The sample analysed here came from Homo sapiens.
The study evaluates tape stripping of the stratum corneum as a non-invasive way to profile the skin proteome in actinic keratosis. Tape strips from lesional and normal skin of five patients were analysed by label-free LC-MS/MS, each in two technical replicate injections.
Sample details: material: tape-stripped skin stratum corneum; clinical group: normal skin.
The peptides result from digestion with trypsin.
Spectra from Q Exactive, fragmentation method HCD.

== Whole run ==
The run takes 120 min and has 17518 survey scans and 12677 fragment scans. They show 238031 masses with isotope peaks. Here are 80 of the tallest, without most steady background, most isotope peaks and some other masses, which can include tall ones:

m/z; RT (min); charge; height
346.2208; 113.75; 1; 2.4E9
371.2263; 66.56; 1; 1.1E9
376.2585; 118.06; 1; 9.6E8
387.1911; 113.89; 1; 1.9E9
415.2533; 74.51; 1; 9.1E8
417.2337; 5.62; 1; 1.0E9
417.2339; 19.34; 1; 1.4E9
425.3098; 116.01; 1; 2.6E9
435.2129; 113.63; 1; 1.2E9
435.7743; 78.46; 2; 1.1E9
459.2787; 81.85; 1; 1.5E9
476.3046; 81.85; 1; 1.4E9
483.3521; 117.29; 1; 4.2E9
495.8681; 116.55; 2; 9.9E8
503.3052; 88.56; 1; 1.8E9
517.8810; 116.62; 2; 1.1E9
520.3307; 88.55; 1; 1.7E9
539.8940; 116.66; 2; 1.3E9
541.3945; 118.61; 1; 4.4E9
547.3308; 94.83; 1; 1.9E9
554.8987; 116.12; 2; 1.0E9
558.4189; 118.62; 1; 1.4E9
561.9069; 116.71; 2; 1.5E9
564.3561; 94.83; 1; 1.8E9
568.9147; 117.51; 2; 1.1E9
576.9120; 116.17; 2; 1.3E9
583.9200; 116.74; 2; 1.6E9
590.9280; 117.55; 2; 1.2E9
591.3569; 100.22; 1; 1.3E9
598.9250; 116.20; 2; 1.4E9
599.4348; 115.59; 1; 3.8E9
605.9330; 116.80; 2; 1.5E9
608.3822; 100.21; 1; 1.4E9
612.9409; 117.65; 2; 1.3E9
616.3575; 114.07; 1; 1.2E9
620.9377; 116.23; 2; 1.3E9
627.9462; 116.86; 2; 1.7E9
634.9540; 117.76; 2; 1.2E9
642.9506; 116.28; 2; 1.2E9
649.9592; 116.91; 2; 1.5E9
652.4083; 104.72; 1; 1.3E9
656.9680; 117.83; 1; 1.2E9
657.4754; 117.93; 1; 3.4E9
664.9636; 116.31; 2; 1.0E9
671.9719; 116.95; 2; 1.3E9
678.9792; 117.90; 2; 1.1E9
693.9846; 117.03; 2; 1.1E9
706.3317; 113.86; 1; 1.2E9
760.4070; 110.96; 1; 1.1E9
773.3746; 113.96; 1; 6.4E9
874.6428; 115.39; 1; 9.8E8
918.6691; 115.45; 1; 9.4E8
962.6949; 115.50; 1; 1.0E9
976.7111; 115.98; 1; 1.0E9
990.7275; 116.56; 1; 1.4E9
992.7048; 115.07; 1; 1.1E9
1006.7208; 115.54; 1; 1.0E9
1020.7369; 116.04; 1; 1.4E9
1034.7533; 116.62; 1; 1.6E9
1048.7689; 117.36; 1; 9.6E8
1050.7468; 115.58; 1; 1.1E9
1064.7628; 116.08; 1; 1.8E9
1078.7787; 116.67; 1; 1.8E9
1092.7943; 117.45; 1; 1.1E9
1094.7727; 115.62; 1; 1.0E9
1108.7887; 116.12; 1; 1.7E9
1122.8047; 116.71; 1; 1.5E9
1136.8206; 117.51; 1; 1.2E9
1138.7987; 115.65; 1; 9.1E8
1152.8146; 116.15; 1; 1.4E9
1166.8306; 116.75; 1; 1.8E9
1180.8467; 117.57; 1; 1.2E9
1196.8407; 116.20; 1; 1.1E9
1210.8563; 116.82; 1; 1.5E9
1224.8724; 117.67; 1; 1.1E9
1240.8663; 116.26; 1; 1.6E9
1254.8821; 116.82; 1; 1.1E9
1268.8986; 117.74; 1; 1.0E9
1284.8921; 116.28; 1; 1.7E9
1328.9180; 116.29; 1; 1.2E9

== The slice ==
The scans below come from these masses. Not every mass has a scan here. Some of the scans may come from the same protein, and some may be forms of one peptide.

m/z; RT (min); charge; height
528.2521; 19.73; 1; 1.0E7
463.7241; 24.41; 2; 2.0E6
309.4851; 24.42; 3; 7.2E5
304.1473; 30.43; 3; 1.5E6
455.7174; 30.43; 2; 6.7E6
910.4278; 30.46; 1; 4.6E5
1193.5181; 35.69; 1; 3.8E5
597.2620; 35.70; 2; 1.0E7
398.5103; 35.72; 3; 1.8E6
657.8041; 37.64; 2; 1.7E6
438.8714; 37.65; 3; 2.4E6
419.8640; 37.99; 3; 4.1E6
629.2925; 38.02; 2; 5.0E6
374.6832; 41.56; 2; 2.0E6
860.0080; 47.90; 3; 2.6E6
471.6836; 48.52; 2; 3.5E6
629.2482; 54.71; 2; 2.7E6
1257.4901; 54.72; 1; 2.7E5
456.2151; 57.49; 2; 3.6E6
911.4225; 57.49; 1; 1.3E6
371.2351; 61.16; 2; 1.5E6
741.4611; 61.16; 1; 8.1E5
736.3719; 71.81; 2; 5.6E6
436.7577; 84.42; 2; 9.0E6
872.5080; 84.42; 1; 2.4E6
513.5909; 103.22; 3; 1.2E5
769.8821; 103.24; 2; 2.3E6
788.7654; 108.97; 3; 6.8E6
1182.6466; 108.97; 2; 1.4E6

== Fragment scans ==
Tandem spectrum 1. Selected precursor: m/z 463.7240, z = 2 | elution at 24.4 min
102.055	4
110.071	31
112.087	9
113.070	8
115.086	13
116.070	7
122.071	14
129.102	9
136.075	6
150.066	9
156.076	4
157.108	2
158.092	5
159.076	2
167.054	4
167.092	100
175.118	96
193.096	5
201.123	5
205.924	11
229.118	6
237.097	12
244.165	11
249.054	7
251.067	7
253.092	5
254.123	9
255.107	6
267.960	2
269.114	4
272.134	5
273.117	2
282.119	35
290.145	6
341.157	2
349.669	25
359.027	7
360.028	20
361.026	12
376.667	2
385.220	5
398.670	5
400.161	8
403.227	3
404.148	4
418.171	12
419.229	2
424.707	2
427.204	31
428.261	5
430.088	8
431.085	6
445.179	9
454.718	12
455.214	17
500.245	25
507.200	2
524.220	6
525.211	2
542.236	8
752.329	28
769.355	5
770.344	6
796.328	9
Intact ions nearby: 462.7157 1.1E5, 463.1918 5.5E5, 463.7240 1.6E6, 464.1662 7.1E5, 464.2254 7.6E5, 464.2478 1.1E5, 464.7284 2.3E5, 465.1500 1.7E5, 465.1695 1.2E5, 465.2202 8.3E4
Fragment assignments:
110.071	Imm-H
112.087	Imm-R-NH3
157.108	y1-H2O
158.092	y1-NH3
175.118	y1
201.123	a2
229.118	b2
253.092	int. DH
272.134	y2-H2O
273.117	y2-NH3
290.145	y2
341.157	y5-NH3++
349.669	y5++
376.667	b6++
385.220	b3
398.670	y6-NH3++
427.204	y3
454.718	prec-H2O++
455.214	prec-NH3++
500.245	b4
524.220	y4-H2O
542.236	y4
752.329	b6
796.328	y6-NH3
Possible sequences:
* LDRDHDR	near certain
Protein: Filaggrin-2 (FLG2, Q5D862)

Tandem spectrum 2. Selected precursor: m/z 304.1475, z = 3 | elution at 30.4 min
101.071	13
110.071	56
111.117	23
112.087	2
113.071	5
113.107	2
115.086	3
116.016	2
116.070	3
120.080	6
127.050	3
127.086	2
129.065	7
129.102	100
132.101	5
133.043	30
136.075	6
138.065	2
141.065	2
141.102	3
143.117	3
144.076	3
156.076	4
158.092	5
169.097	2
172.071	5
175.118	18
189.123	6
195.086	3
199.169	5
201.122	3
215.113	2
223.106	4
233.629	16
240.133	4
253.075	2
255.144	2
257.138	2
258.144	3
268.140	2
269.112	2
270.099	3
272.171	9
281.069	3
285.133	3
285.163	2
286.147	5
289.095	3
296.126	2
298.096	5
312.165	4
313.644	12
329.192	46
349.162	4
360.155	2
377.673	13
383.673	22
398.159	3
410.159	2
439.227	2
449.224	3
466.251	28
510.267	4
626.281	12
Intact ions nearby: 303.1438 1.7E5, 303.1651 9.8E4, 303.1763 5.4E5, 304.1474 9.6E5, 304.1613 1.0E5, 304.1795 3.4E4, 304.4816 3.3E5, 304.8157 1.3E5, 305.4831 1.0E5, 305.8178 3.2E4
Fragment assignments:
101.071	int. GA-CO
110.071	Imm-H
112.087	Imm-R-NH3
129.065	int. GA
129.102	a1
133.043	Imm-C(cam)
158.092	y1-NH3
175.118	y1
195.086	int. HG
233.629	y4++
255.144	y2-NH3
270.099	int. C(+57.02)H-CO
272.171	y2
289.095	int. GAC(+57.02)
298.096	int. C(+57.02)H
312.165	y3-NH3
313.644	y5++
329.192	y3
349.162	y6++
377.673	y7++
449.224	y4-NH3
466.251	y4
626.281	y5
Possible sequences:
* (+57.02)-VGAC(+57.02)HGPR	very likely
Protein: Proactivator polypeptide-like 1 (PSAPL1, Q6NUJ1)

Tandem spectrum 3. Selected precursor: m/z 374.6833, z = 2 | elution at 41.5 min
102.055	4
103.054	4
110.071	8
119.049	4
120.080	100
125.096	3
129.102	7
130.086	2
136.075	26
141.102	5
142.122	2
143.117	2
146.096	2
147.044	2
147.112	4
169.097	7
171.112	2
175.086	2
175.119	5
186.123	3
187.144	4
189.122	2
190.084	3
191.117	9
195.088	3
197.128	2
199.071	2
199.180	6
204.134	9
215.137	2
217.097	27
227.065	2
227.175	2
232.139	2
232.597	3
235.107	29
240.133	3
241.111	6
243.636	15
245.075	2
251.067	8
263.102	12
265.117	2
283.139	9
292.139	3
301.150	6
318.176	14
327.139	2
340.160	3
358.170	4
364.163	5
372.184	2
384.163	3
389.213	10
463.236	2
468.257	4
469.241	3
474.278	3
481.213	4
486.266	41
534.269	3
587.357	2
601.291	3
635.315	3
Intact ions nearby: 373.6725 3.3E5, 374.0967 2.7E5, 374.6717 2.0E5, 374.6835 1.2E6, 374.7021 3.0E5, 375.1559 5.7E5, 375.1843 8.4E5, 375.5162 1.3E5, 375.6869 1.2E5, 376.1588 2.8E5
Fragment assignments:
120.080	Imm-F
129.102	y1-H2O
130.086	y1-NH3
141.102	int. PA-CO
147.112	y1
169.097	int. PA
186.123	y2-H2O
204.134	y2
235.107	a2
243.636	y5++
263.102	b2
283.139	int. PAN
301.150	y6++
318.176	y3
340.160	int. PANG
372.184	y4-NH3
389.213	y4
469.241	y5-NH3
486.266	y5
601.291	y6
Possible sequences:
* FDPANGK	near certain
Protein: Elongation factor 2 (EEF2, P13639)

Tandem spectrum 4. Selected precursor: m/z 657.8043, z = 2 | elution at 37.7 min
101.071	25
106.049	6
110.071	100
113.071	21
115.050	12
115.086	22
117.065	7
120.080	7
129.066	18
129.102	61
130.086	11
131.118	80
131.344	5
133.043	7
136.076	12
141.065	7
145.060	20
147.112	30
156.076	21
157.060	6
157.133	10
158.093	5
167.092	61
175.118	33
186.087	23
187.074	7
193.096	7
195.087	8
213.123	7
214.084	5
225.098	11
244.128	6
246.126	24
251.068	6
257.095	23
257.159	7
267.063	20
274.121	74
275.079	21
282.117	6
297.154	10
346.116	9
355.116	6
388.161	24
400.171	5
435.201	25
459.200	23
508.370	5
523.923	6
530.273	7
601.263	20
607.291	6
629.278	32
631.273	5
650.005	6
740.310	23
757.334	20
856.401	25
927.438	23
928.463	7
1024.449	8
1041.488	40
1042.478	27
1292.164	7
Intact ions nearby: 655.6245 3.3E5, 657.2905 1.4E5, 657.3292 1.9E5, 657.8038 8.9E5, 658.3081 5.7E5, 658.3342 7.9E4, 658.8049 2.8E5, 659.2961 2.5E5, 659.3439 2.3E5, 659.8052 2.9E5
Fragment assignments:
101.071	Imm-Q
110.071	Imm-H
129.102	y1-H2O
130.086	y1-NH3
133.043	Imm-C(cam)
147.112	y1
158.093	int. NA-CO
186.087	int. NA
246.126	a2
257.159	y2-H2O
274.121	b2
275.079	int. C(+57.02)N
346.116	int. C(+57.02)NA
355.116	int. H(+57.02)C(+57.02)
388.161	b3
435.201	y3
459.200	b4
601.263	y9++
629.278	y4
740.310	y5-NH3
757.334	y5
856.401	y6
927.438	y7
1024.449	y8-NH3
1041.488	y8
Possible sequences:
* LC(+57.02)NAVQH(+57.02)C(+57.02)QK	very likely
Protein: Proactivator polypeptide-like 1 (PSAPL1, Q6NUJ1)

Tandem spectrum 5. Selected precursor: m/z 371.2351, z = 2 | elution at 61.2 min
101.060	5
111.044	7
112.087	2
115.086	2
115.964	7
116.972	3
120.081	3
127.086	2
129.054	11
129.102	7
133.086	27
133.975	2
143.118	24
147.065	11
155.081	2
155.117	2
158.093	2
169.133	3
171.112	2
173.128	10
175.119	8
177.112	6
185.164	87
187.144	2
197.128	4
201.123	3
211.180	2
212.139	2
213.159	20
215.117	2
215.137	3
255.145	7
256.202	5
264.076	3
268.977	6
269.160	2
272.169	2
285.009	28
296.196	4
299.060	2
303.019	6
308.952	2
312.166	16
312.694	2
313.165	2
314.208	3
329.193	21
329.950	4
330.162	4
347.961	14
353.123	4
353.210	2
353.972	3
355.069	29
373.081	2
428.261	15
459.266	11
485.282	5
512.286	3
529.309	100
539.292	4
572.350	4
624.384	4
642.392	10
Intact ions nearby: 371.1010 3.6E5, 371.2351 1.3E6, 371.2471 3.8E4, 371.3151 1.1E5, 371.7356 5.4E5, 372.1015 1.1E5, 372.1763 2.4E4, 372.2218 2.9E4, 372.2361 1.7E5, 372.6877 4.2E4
Fragment assignments:
112.087	Imm-R-NH3
127.086	int. GP-CO
155.081	int. GP
158.093	y1-NH3
173.128	int. TV-CO
175.119	y1
185.164	a2
187.144	int. IT-CO
197.128	int. IT-H2O
201.123	int. TV
213.159	b2
215.137	int. IT
255.145	y2-NH3
272.169	y2
296.196	b3-H2O
312.166	y3-NH3
312.694	y6-H2O++
314.208	b3
329.193	y3
428.261	y4
512.286	y5-NH3
529.309	y5
624.384	y6-H2O
642.392	y6
Possible sequences:
* VITVGPR	near certain
Protein: Catalase (CAT, P04040)

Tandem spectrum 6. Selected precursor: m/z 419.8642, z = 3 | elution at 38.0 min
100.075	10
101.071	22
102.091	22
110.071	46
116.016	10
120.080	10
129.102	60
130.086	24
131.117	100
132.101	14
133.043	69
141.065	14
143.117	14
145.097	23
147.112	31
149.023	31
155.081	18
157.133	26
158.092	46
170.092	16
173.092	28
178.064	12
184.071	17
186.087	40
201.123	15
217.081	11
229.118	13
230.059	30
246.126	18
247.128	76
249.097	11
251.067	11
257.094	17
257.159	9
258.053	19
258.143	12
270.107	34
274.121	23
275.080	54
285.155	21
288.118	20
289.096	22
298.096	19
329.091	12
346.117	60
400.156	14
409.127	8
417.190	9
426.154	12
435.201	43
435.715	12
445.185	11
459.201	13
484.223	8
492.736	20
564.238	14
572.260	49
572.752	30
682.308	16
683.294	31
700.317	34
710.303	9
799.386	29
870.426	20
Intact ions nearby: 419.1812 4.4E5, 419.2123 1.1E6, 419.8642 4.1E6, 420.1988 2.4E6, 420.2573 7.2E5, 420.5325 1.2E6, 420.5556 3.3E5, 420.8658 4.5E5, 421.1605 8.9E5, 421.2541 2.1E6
Compared with scan 4, this peptide measures about 57.02 Da lighter. The peaks in common include scan 4's b2, b4, y1 and y3. Moved by the same mass, divided by the ion's charge: scan 4's y4 to 572.260, y5 to 700.317, y6 to 799.386, y7 to 870.426, y9++ to 572.752.
Fragment assignments:
101.071	Imm-Q
110.071	Imm-H
129.102	y1-H2O
130.086	y1-NH3
133.043	Imm-C(cam)
147.112	y1
246.126	a2
257.159	y2-H2O
258.143	y2-NH3
274.121	b2
285.155	int. NAV
346.117	int. C(+57.02)NA
417.190	y3-H2O
426.154	int. QHC(+57.02)
435.201	y3
435.715	y7++
445.185	int. C(+57.02)NAV
459.201	b4
484.223	y8-NH3++
492.736	y8++
564.238	y9-NH3++
572.260	y4
572.752	y9++
683.294	y5-NH3
700.317	y5
799.386	y6
870.426	y7
Possible sequences:
* LC(+57.02)NAVQHC(+57.02)QK	near certain
Protein: Proactivator polypeptide-like 1 (PSAPL1, Q6NUJ1)

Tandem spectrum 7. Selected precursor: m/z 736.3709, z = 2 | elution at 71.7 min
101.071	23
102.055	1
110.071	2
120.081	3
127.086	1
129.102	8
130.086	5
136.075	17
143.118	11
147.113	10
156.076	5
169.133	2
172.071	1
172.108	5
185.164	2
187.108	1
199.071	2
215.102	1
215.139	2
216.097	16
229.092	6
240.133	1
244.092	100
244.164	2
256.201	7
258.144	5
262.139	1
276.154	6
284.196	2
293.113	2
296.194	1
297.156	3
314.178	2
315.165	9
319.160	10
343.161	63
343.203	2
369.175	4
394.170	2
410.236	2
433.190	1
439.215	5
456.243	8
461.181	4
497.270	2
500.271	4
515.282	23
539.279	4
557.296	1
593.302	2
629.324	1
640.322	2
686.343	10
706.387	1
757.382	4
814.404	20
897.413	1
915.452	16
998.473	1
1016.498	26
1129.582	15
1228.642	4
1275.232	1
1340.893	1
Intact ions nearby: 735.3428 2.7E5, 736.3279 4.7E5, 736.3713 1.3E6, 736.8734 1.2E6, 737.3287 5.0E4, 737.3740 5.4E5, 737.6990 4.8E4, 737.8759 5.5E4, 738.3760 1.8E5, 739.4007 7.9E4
Fragment assignments:
101.071	a1
129.102	y1-H2O
130.086	y1-NH3
147.113	y1
172.071	int. GN
187.108	int. DV-CO
215.102	int. DV
215.139	int. LT
216.097	a2
244.092	b2
262.139	y2
315.165	a3
319.160	y3
343.161	b3
369.175	int. PVGD
456.243	b4
497.270	y5-H2O
515.282	y5
539.279	b5-H2O
557.296	b5
629.324	y6
686.343	y7
757.382	y8
814.404	y9
915.452	y10
1016.498	y11
1129.582	y12
1228.642	y13
Possible sequences:
* (+57.02)-ADVLTTGAGNPVGDK	likely
Protein: Catalase (CAT, P04040), if the peptide is right

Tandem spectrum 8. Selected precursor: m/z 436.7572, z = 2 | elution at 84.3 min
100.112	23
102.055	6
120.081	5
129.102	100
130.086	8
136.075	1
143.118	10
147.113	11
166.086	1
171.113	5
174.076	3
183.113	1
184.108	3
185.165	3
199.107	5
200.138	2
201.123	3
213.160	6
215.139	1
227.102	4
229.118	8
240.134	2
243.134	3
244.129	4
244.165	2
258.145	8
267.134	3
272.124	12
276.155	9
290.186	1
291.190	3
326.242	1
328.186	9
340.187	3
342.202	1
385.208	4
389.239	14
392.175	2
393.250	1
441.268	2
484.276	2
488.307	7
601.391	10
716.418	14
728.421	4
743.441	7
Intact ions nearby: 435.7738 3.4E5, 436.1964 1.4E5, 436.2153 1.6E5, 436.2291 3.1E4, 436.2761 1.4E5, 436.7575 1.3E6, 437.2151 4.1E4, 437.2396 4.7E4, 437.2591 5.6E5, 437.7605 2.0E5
Fragment assignments:
102.055	Imm-E
129.102	a1
130.086	y1-NH3
147.113	y1
185.165	int. LV-CO
201.123	int. DL-CO
213.160	int. LV
215.139	int. LE-CO
229.118	int. DL
243.134	int. LE
244.129	a2
258.145	y2-H2O
272.124	b2
276.155	y2
326.242	int. LVL
328.186	int. DLV
342.202	int. VLE
385.208	b3
389.239	y3
441.268	int. DLVL
484.276	b4
488.307	y4
601.391	y5
716.418	y6
Possible sequences:
* (+57.02)-VDLVLEK	very likely
Protein: Ganglioside GM2 activator (GM2A, P17900)

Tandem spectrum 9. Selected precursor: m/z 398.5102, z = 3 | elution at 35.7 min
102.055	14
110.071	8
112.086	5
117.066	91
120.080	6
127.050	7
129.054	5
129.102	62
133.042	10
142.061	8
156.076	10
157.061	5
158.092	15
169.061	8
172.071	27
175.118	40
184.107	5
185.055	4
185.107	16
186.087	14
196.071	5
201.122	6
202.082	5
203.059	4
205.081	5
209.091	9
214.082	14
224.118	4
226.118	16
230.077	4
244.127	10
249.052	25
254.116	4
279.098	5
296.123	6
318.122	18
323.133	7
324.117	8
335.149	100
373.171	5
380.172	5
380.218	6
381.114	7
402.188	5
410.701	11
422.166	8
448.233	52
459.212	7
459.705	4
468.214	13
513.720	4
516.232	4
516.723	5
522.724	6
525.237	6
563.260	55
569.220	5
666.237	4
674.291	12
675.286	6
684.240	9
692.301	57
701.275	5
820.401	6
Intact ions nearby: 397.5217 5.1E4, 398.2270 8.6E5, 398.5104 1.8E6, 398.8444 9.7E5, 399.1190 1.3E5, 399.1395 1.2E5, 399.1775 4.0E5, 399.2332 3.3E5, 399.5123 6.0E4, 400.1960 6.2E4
Fragment assignments:
102.055	Imm-E
112.086	Imm-R-NH3
117.066	a1
133.042	Imm-C(cam)
158.092	y1-NH3
175.118	y1
202.082	int. ND-CO
230.077	int. ND
244.127	int. DK
318.122	y2-NH3
335.149	y2
373.171	int. DKE
402.188	y6-NH3++
410.701	y6++
448.233	y3
459.212	y7-H2O++
459.705	y7-NH3++
468.214	y7++
516.232	y8-H2O++
516.723	y8-NH3++
525.237	y8++
563.260	y4
674.291	y5-H2O
692.301	y5
820.401	y6
Possible sequences:
* (+57.02)-SNDKEDLC(+57.02)R	very likely
Protein: Serine protease inhibitor Kazal-type 5 (SPINK5, Q9NQ38)

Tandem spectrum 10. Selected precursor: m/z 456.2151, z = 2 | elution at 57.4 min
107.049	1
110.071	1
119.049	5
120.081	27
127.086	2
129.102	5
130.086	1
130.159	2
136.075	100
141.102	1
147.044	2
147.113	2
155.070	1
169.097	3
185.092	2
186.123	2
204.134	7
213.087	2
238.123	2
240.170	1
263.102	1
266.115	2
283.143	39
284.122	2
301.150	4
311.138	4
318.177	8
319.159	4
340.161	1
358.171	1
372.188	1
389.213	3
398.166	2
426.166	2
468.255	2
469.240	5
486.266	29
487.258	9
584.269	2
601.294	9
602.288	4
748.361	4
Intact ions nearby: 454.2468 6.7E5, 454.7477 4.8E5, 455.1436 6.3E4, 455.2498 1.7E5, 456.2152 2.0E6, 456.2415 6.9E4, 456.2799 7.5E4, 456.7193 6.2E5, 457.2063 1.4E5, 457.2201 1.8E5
Relative to scan 3, this peptide measures about 163.06 Da heavier. Shared peaks include scan 3's y1, y2, y3, y4, y5, y6 and y6++. Shifted by that mass: that scan's b2 to 426.166 (b3 here).
Fragment assignments:
120.081	Imm-F
129.102	y1-H2O
130.086	y1-NH3
136.075	Imm-Y
141.102	int. PA-CO
147.113	y1
169.097	int. PA
185.092	int. DP-CO
186.123	y2-H2O
204.134	y2
213.087	int. DP
263.102	int. FD
283.143	a2
284.122	int. DPA
301.150	y6++
311.138	b2
318.177	y3
340.161	int. PANG
372.188	y4-NH3
389.213	y4
398.166	a3
426.166	b3
469.240	y5-NH3
486.266	y5
584.269	y6-NH3
601.294	y6
748.361	y7
Possible sequences:
* YFDPANGK	near certain
Protein: Elongation factor 2 (EEF2, P13639)

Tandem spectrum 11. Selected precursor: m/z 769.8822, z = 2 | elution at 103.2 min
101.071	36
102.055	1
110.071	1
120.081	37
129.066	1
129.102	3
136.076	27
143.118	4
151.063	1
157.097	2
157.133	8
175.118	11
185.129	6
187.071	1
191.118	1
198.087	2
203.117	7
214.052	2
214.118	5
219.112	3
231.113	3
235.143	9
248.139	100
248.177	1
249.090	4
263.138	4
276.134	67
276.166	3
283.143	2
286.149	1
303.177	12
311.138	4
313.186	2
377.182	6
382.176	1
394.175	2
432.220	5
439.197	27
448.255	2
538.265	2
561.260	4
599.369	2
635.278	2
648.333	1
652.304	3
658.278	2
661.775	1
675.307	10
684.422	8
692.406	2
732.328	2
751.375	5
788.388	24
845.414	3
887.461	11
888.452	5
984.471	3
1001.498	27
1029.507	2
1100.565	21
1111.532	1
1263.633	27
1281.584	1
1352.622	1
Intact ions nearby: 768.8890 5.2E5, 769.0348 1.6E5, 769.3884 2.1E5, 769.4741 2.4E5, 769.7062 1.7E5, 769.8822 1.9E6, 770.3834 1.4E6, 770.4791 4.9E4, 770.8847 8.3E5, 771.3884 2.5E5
Fragment assignments:
101.071	a1
102.055	Imm-E
120.081	Imm-F
129.066	b1
136.076	Imm-Y
175.118	y1
214.118	int. VN
235.143	int. YV-CO
248.139	a2
263.138	int. YV
276.134	b2
283.143	int. FY-CO
286.149	y2-NH3
303.177	y2
311.138	int. FY
313.186	int. VNV
377.182	int. YVN
432.220	y3
439.197	b3
538.265	b4
561.260	y4
635.278	b5-NH3
652.304	b5
658.278	y5-NH3
675.307	y5
751.375	b6
788.388	y6
887.461	y7
984.471	y8-NH3
1001.498	y8
1100.565	y9
1263.633	y10
Possible sequences:
* (+57.02)-AFYVNVLNEEQR	very likely
Protein: Catalase (CAT, P04040)

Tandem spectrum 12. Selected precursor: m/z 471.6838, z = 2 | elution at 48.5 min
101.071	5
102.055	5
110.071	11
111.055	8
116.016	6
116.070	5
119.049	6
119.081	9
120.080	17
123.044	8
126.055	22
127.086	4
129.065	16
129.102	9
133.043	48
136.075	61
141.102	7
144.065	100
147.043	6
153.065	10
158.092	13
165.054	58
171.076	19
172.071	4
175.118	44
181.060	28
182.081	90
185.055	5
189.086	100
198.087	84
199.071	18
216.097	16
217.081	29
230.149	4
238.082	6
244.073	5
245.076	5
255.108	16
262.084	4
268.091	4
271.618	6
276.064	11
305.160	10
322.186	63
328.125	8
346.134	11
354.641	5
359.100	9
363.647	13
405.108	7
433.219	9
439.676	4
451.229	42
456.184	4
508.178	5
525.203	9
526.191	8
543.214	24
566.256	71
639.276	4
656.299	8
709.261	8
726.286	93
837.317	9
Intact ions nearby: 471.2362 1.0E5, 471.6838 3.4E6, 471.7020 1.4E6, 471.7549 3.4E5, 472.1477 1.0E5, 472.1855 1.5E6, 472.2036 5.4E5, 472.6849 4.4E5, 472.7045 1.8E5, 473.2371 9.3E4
Fragment assignments:
102.055	Imm-E
120.080	Imm-F
133.043	Imm-C(cam)
158.092	y1-NH3
175.118	y1
189.086	a2
199.071	b2-H2O
217.081	b2
305.160	y2-NH3
322.186	y2
354.641	y5-H2O++
359.100	b3-H2O
363.647	y5++
405.108	int. C(+57.02)DE
433.219	y3-H2O
451.229	y3
566.256	y4
709.261	y5-NH3
726.286	y5
Possible sequences:
* DTC(+57.02)DEFR	near certain
Protein: Serine protease inhibitor Kazal-type 5 (SPINK5, Q9NQ38)

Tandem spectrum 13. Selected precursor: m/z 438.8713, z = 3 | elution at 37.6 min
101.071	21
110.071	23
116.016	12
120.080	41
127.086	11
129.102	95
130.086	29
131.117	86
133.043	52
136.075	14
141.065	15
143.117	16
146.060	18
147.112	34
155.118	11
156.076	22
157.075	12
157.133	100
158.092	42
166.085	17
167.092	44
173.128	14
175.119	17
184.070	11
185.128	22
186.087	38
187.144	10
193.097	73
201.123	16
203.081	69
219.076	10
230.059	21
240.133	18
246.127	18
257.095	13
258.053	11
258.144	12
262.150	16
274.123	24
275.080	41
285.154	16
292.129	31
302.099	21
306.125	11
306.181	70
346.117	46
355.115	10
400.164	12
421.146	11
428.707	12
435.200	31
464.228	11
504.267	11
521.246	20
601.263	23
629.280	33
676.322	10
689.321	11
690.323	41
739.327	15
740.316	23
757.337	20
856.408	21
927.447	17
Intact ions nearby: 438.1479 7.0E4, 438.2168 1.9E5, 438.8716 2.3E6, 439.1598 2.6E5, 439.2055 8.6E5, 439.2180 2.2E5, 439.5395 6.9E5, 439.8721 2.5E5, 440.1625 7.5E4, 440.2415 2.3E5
Same neutral mass as scan 4, in a different charge state and at about the same time. Recurring here: that scan's b2, y1, y3, y4, y5, y6, y7 and y9++.
Fragment assignments:
101.071	Imm-Q
110.071	Imm-H
129.102	y1-H2O
130.086	y1-NH3
133.043	Imm-C(cam)
147.112	y1
246.127	a2
258.144	y2-NH3
274.123	b2
285.154	int. NAV
346.117	int. C(+57.02)NA
428.707	y6++
435.200	y3
464.228	y7++
521.246	y8++
601.263	y9++
629.280	y4
740.316	y5-NH3
757.337	y5
856.408	y6
927.447	y7
Possible sequences:
* LC(+57.02)NAVQH(+57.02)C(+57.02)QK	very likely
Protein: Proactivator polypeptide-like 1 (PSAPL1, Q6NUJ1)

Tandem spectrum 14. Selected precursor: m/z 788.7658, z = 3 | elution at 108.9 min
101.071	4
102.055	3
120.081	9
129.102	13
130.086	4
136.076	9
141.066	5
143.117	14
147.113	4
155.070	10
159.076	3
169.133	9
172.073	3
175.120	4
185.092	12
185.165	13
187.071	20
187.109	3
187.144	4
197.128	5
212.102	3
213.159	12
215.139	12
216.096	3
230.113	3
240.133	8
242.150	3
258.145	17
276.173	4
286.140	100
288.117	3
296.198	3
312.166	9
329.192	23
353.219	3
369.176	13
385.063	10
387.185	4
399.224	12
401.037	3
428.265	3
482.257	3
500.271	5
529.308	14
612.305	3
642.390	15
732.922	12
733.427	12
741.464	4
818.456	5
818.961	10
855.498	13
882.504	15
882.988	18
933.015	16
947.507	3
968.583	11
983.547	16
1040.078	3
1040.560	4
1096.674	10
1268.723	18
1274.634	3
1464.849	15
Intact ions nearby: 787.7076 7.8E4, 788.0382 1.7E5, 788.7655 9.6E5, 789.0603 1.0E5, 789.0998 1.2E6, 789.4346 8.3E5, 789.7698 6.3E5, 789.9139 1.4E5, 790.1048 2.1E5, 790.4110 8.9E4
Compared with scan 5, the neutral mass is about 1622.82 Da heavier. Recurring here: that scan's y1, y3, y4, y5 and y6.
Fragment assignments:
159.076	a2
169.133	int. PV-CO
172.073	int. GN
175.120	y1
185.165	int. VL-CO
187.071	b2
187.144	int. LT-CO
197.128	int. PV
212.102	int. NP
213.159	int. VL
215.139	int. LT
230.113	int. TGA
258.145	a3
286.140	b3
312.166	y3-NH3
329.192	y3
369.176	int. PVGD
399.224	b4
428.265	y4
482.257	b5-H2O
500.271	b5
529.308	y5
642.390	y6
732.922	y14++
733.427	y14++ M+1
741.464	y7
818.456	y16++
855.498	y8
882.504	y18++
933.015	y19++
968.583	y9
983.547	y20++
1040.078	y21++
1096.674	y10
1268.723	y12
1464.849	y14
Possible sequences:
* ADVLTTGAGNPVGDKLNVITVGPR	near certain
Protein: Catalase (CAT, P04040)

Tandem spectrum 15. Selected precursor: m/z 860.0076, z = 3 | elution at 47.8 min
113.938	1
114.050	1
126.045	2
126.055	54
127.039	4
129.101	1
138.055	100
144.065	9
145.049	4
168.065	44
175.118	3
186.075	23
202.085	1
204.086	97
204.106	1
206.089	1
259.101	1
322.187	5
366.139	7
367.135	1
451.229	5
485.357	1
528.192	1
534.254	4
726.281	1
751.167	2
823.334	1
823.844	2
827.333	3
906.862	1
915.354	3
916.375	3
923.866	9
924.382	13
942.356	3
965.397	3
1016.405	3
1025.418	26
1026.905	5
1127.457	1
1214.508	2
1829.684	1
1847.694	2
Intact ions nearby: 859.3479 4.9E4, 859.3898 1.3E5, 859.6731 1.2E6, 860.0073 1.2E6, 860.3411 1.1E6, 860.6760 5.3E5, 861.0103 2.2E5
Fragment assignments:
138.055	HexNAc fragment
144.065	HexNAc fragment
168.065	HexNAc-2H2O
175.118	y1
186.075	HexNAc-H2O
202.085	b2
204.086	HexNAc
259.101	b3
322.187	y2
366.139	HexHexNAc
451.229	y3
528.192	Hex2HexNAc
726.281	y5
823.334	y15++
827.333	y6
923.866	Y0++
942.356	y7
1025.418	Y1++
1127.457	y9
1214.508	y10
Possible sequences:
* SN(+730.26)GTGSESGKDTC(+57.02)DEFR at M+1	very likely
Protein: Serine protease inhibitor Kazal-type 5 (SPINK5, Q9NQ38)

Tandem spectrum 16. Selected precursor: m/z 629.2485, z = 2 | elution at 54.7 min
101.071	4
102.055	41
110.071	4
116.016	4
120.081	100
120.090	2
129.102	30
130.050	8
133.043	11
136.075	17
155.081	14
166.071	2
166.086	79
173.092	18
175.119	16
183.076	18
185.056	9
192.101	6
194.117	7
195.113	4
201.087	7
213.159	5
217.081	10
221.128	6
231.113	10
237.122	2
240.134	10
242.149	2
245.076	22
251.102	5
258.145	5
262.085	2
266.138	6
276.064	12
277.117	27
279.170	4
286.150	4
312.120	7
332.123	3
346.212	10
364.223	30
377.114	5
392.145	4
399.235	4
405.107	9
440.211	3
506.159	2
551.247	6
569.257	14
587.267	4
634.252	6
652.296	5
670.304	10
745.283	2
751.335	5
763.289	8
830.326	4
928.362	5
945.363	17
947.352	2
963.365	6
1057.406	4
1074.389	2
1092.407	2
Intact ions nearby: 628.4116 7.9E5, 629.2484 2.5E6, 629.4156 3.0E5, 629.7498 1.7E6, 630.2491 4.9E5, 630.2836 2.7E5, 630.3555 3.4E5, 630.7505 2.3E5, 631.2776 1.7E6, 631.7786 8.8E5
Fragment assignments:
102.055	a1
120.081	Imm-F
133.043	Imm-C(cam)
166.086	y1
173.092	a2
183.076	b2-H2O
201.087	b2
217.081	int. DE-CO
240.134	int. EK-H2O
245.076	int. DE
258.145	int. EK
262.085	int. TC(+57.02)
276.064	int. C(+57.02)D
277.117	y2-H2O
312.120	b3-H2O
392.145	y3-H2O
405.107	int. C(+57.02)DE
440.211	b4-H2O
569.257	b5-H2O
587.267	b5
670.304	b6-H2O
830.326	b7-H2O
928.362	y7
945.363	b8-H2O
963.365	b8
1057.406	y8
1074.389	b9-H2O
1092.407	b9
Possible sequences:
* EAEKETC(+57.02)DEF	near certain
Protein: Serine protease inhibitor Kazal-type 5 (SPINK5, Q9NQ38)

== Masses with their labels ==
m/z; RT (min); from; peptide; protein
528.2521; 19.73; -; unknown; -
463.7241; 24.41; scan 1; LDRDHDR; FLG2
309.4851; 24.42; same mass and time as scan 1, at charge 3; LDRDHDR; FLG2
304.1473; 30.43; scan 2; (+57.02)-VGAC(+57.02)HGPR; PSAPL1
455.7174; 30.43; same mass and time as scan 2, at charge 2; (+57.02)-VGAC(+57.02)HGPR; PSAPL1
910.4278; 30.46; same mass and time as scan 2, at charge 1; (+57.02)-VGAC(+57.02)HGPR; PSAPL1
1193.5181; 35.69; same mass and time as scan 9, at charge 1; (+57.02)-SNDKEDLC(+57.02)R; SPINK5
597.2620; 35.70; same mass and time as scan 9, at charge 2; (+57.02)-SNDKEDLC(+57.02)R; SPINK5
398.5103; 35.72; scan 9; (+57.02)-SNDKEDLC(+57.02)R; SPINK5
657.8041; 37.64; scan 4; LC(+57.02)NAVQH(+57.02)C(+57.02)QK; PSAPL1
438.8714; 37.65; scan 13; LC(+57.02)NAVQH(+57.02)C(+57.02)QK; PSAPL1
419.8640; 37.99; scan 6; LC(+57.02)NAVQHC(+57.02)QK; PSAPL1
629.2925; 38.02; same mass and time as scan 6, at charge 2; LC(+57.02)NAVQHC(+57.02)QK; PSAPL1
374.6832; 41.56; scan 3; FDPANGK; EEF2
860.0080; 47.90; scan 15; SN(+730.26)GTGSESGKDTC(+57.02)DEFR at M+1; SPINK5
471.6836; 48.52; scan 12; DTC(+57.02)DEFR; SPINK5
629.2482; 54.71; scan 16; EAEKETC(+57.02)DEF; SPINK5
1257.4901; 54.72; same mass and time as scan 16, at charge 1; EAEKETC(+57.02)DEF; SPINK5
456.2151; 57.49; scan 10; YFDPANGK; EEF2
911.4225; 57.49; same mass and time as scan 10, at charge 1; YFDPANGK; EEF2
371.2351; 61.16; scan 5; VITVGPR; CAT
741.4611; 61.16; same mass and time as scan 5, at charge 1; VITVGPR; CAT
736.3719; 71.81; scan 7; (+57.02)-ADVLTTGAGNPVGDK (uncertain); CAT, if the peptide is right
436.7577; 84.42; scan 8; (+57.02)-VDLVLEK; GM2A
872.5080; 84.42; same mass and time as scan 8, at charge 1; (+57.02)-VDLVLEK; GM2A
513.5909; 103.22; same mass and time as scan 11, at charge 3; (+57.02)-AFYVNVLNEEQR; CAT
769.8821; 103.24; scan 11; (+57.02)-AFYVNVLNEEQR; CAT
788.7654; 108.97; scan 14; ADVLTTGAGNPVGDKLNVITVGPR; CAT
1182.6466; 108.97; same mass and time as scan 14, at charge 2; ADVLTTGAGNPVGDKLNVITVGPR; CAT

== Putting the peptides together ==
- Scans 2, 4, 6 and 13: 2 peptides of Proactivator polypeptide-like 1 (PSAPL1, Q6NUJ1). These scans cover residues 466-473 and 498-507 of its 521 residues.
- Scans 3 and 10: 2 peptides of Elongation factor 2 (EEF2, P13639). These scans cover residues 265-272 of its 858 residues.
- Scans 5, 11 and 14: 3 peptides of Catalase (CAT, P04040). These scans cover residues 24-47 and 445-456 of its 527 residues. Scan 7 may belong here too.
- Scans 9, 12, 15 and 16: 4 peptides of Serine protease inhibitor Kazal-type 5 (SPINK5, Q9NQ38). These scans cover residues 626-635, 762-778 and 842-850 of its 1064 residues.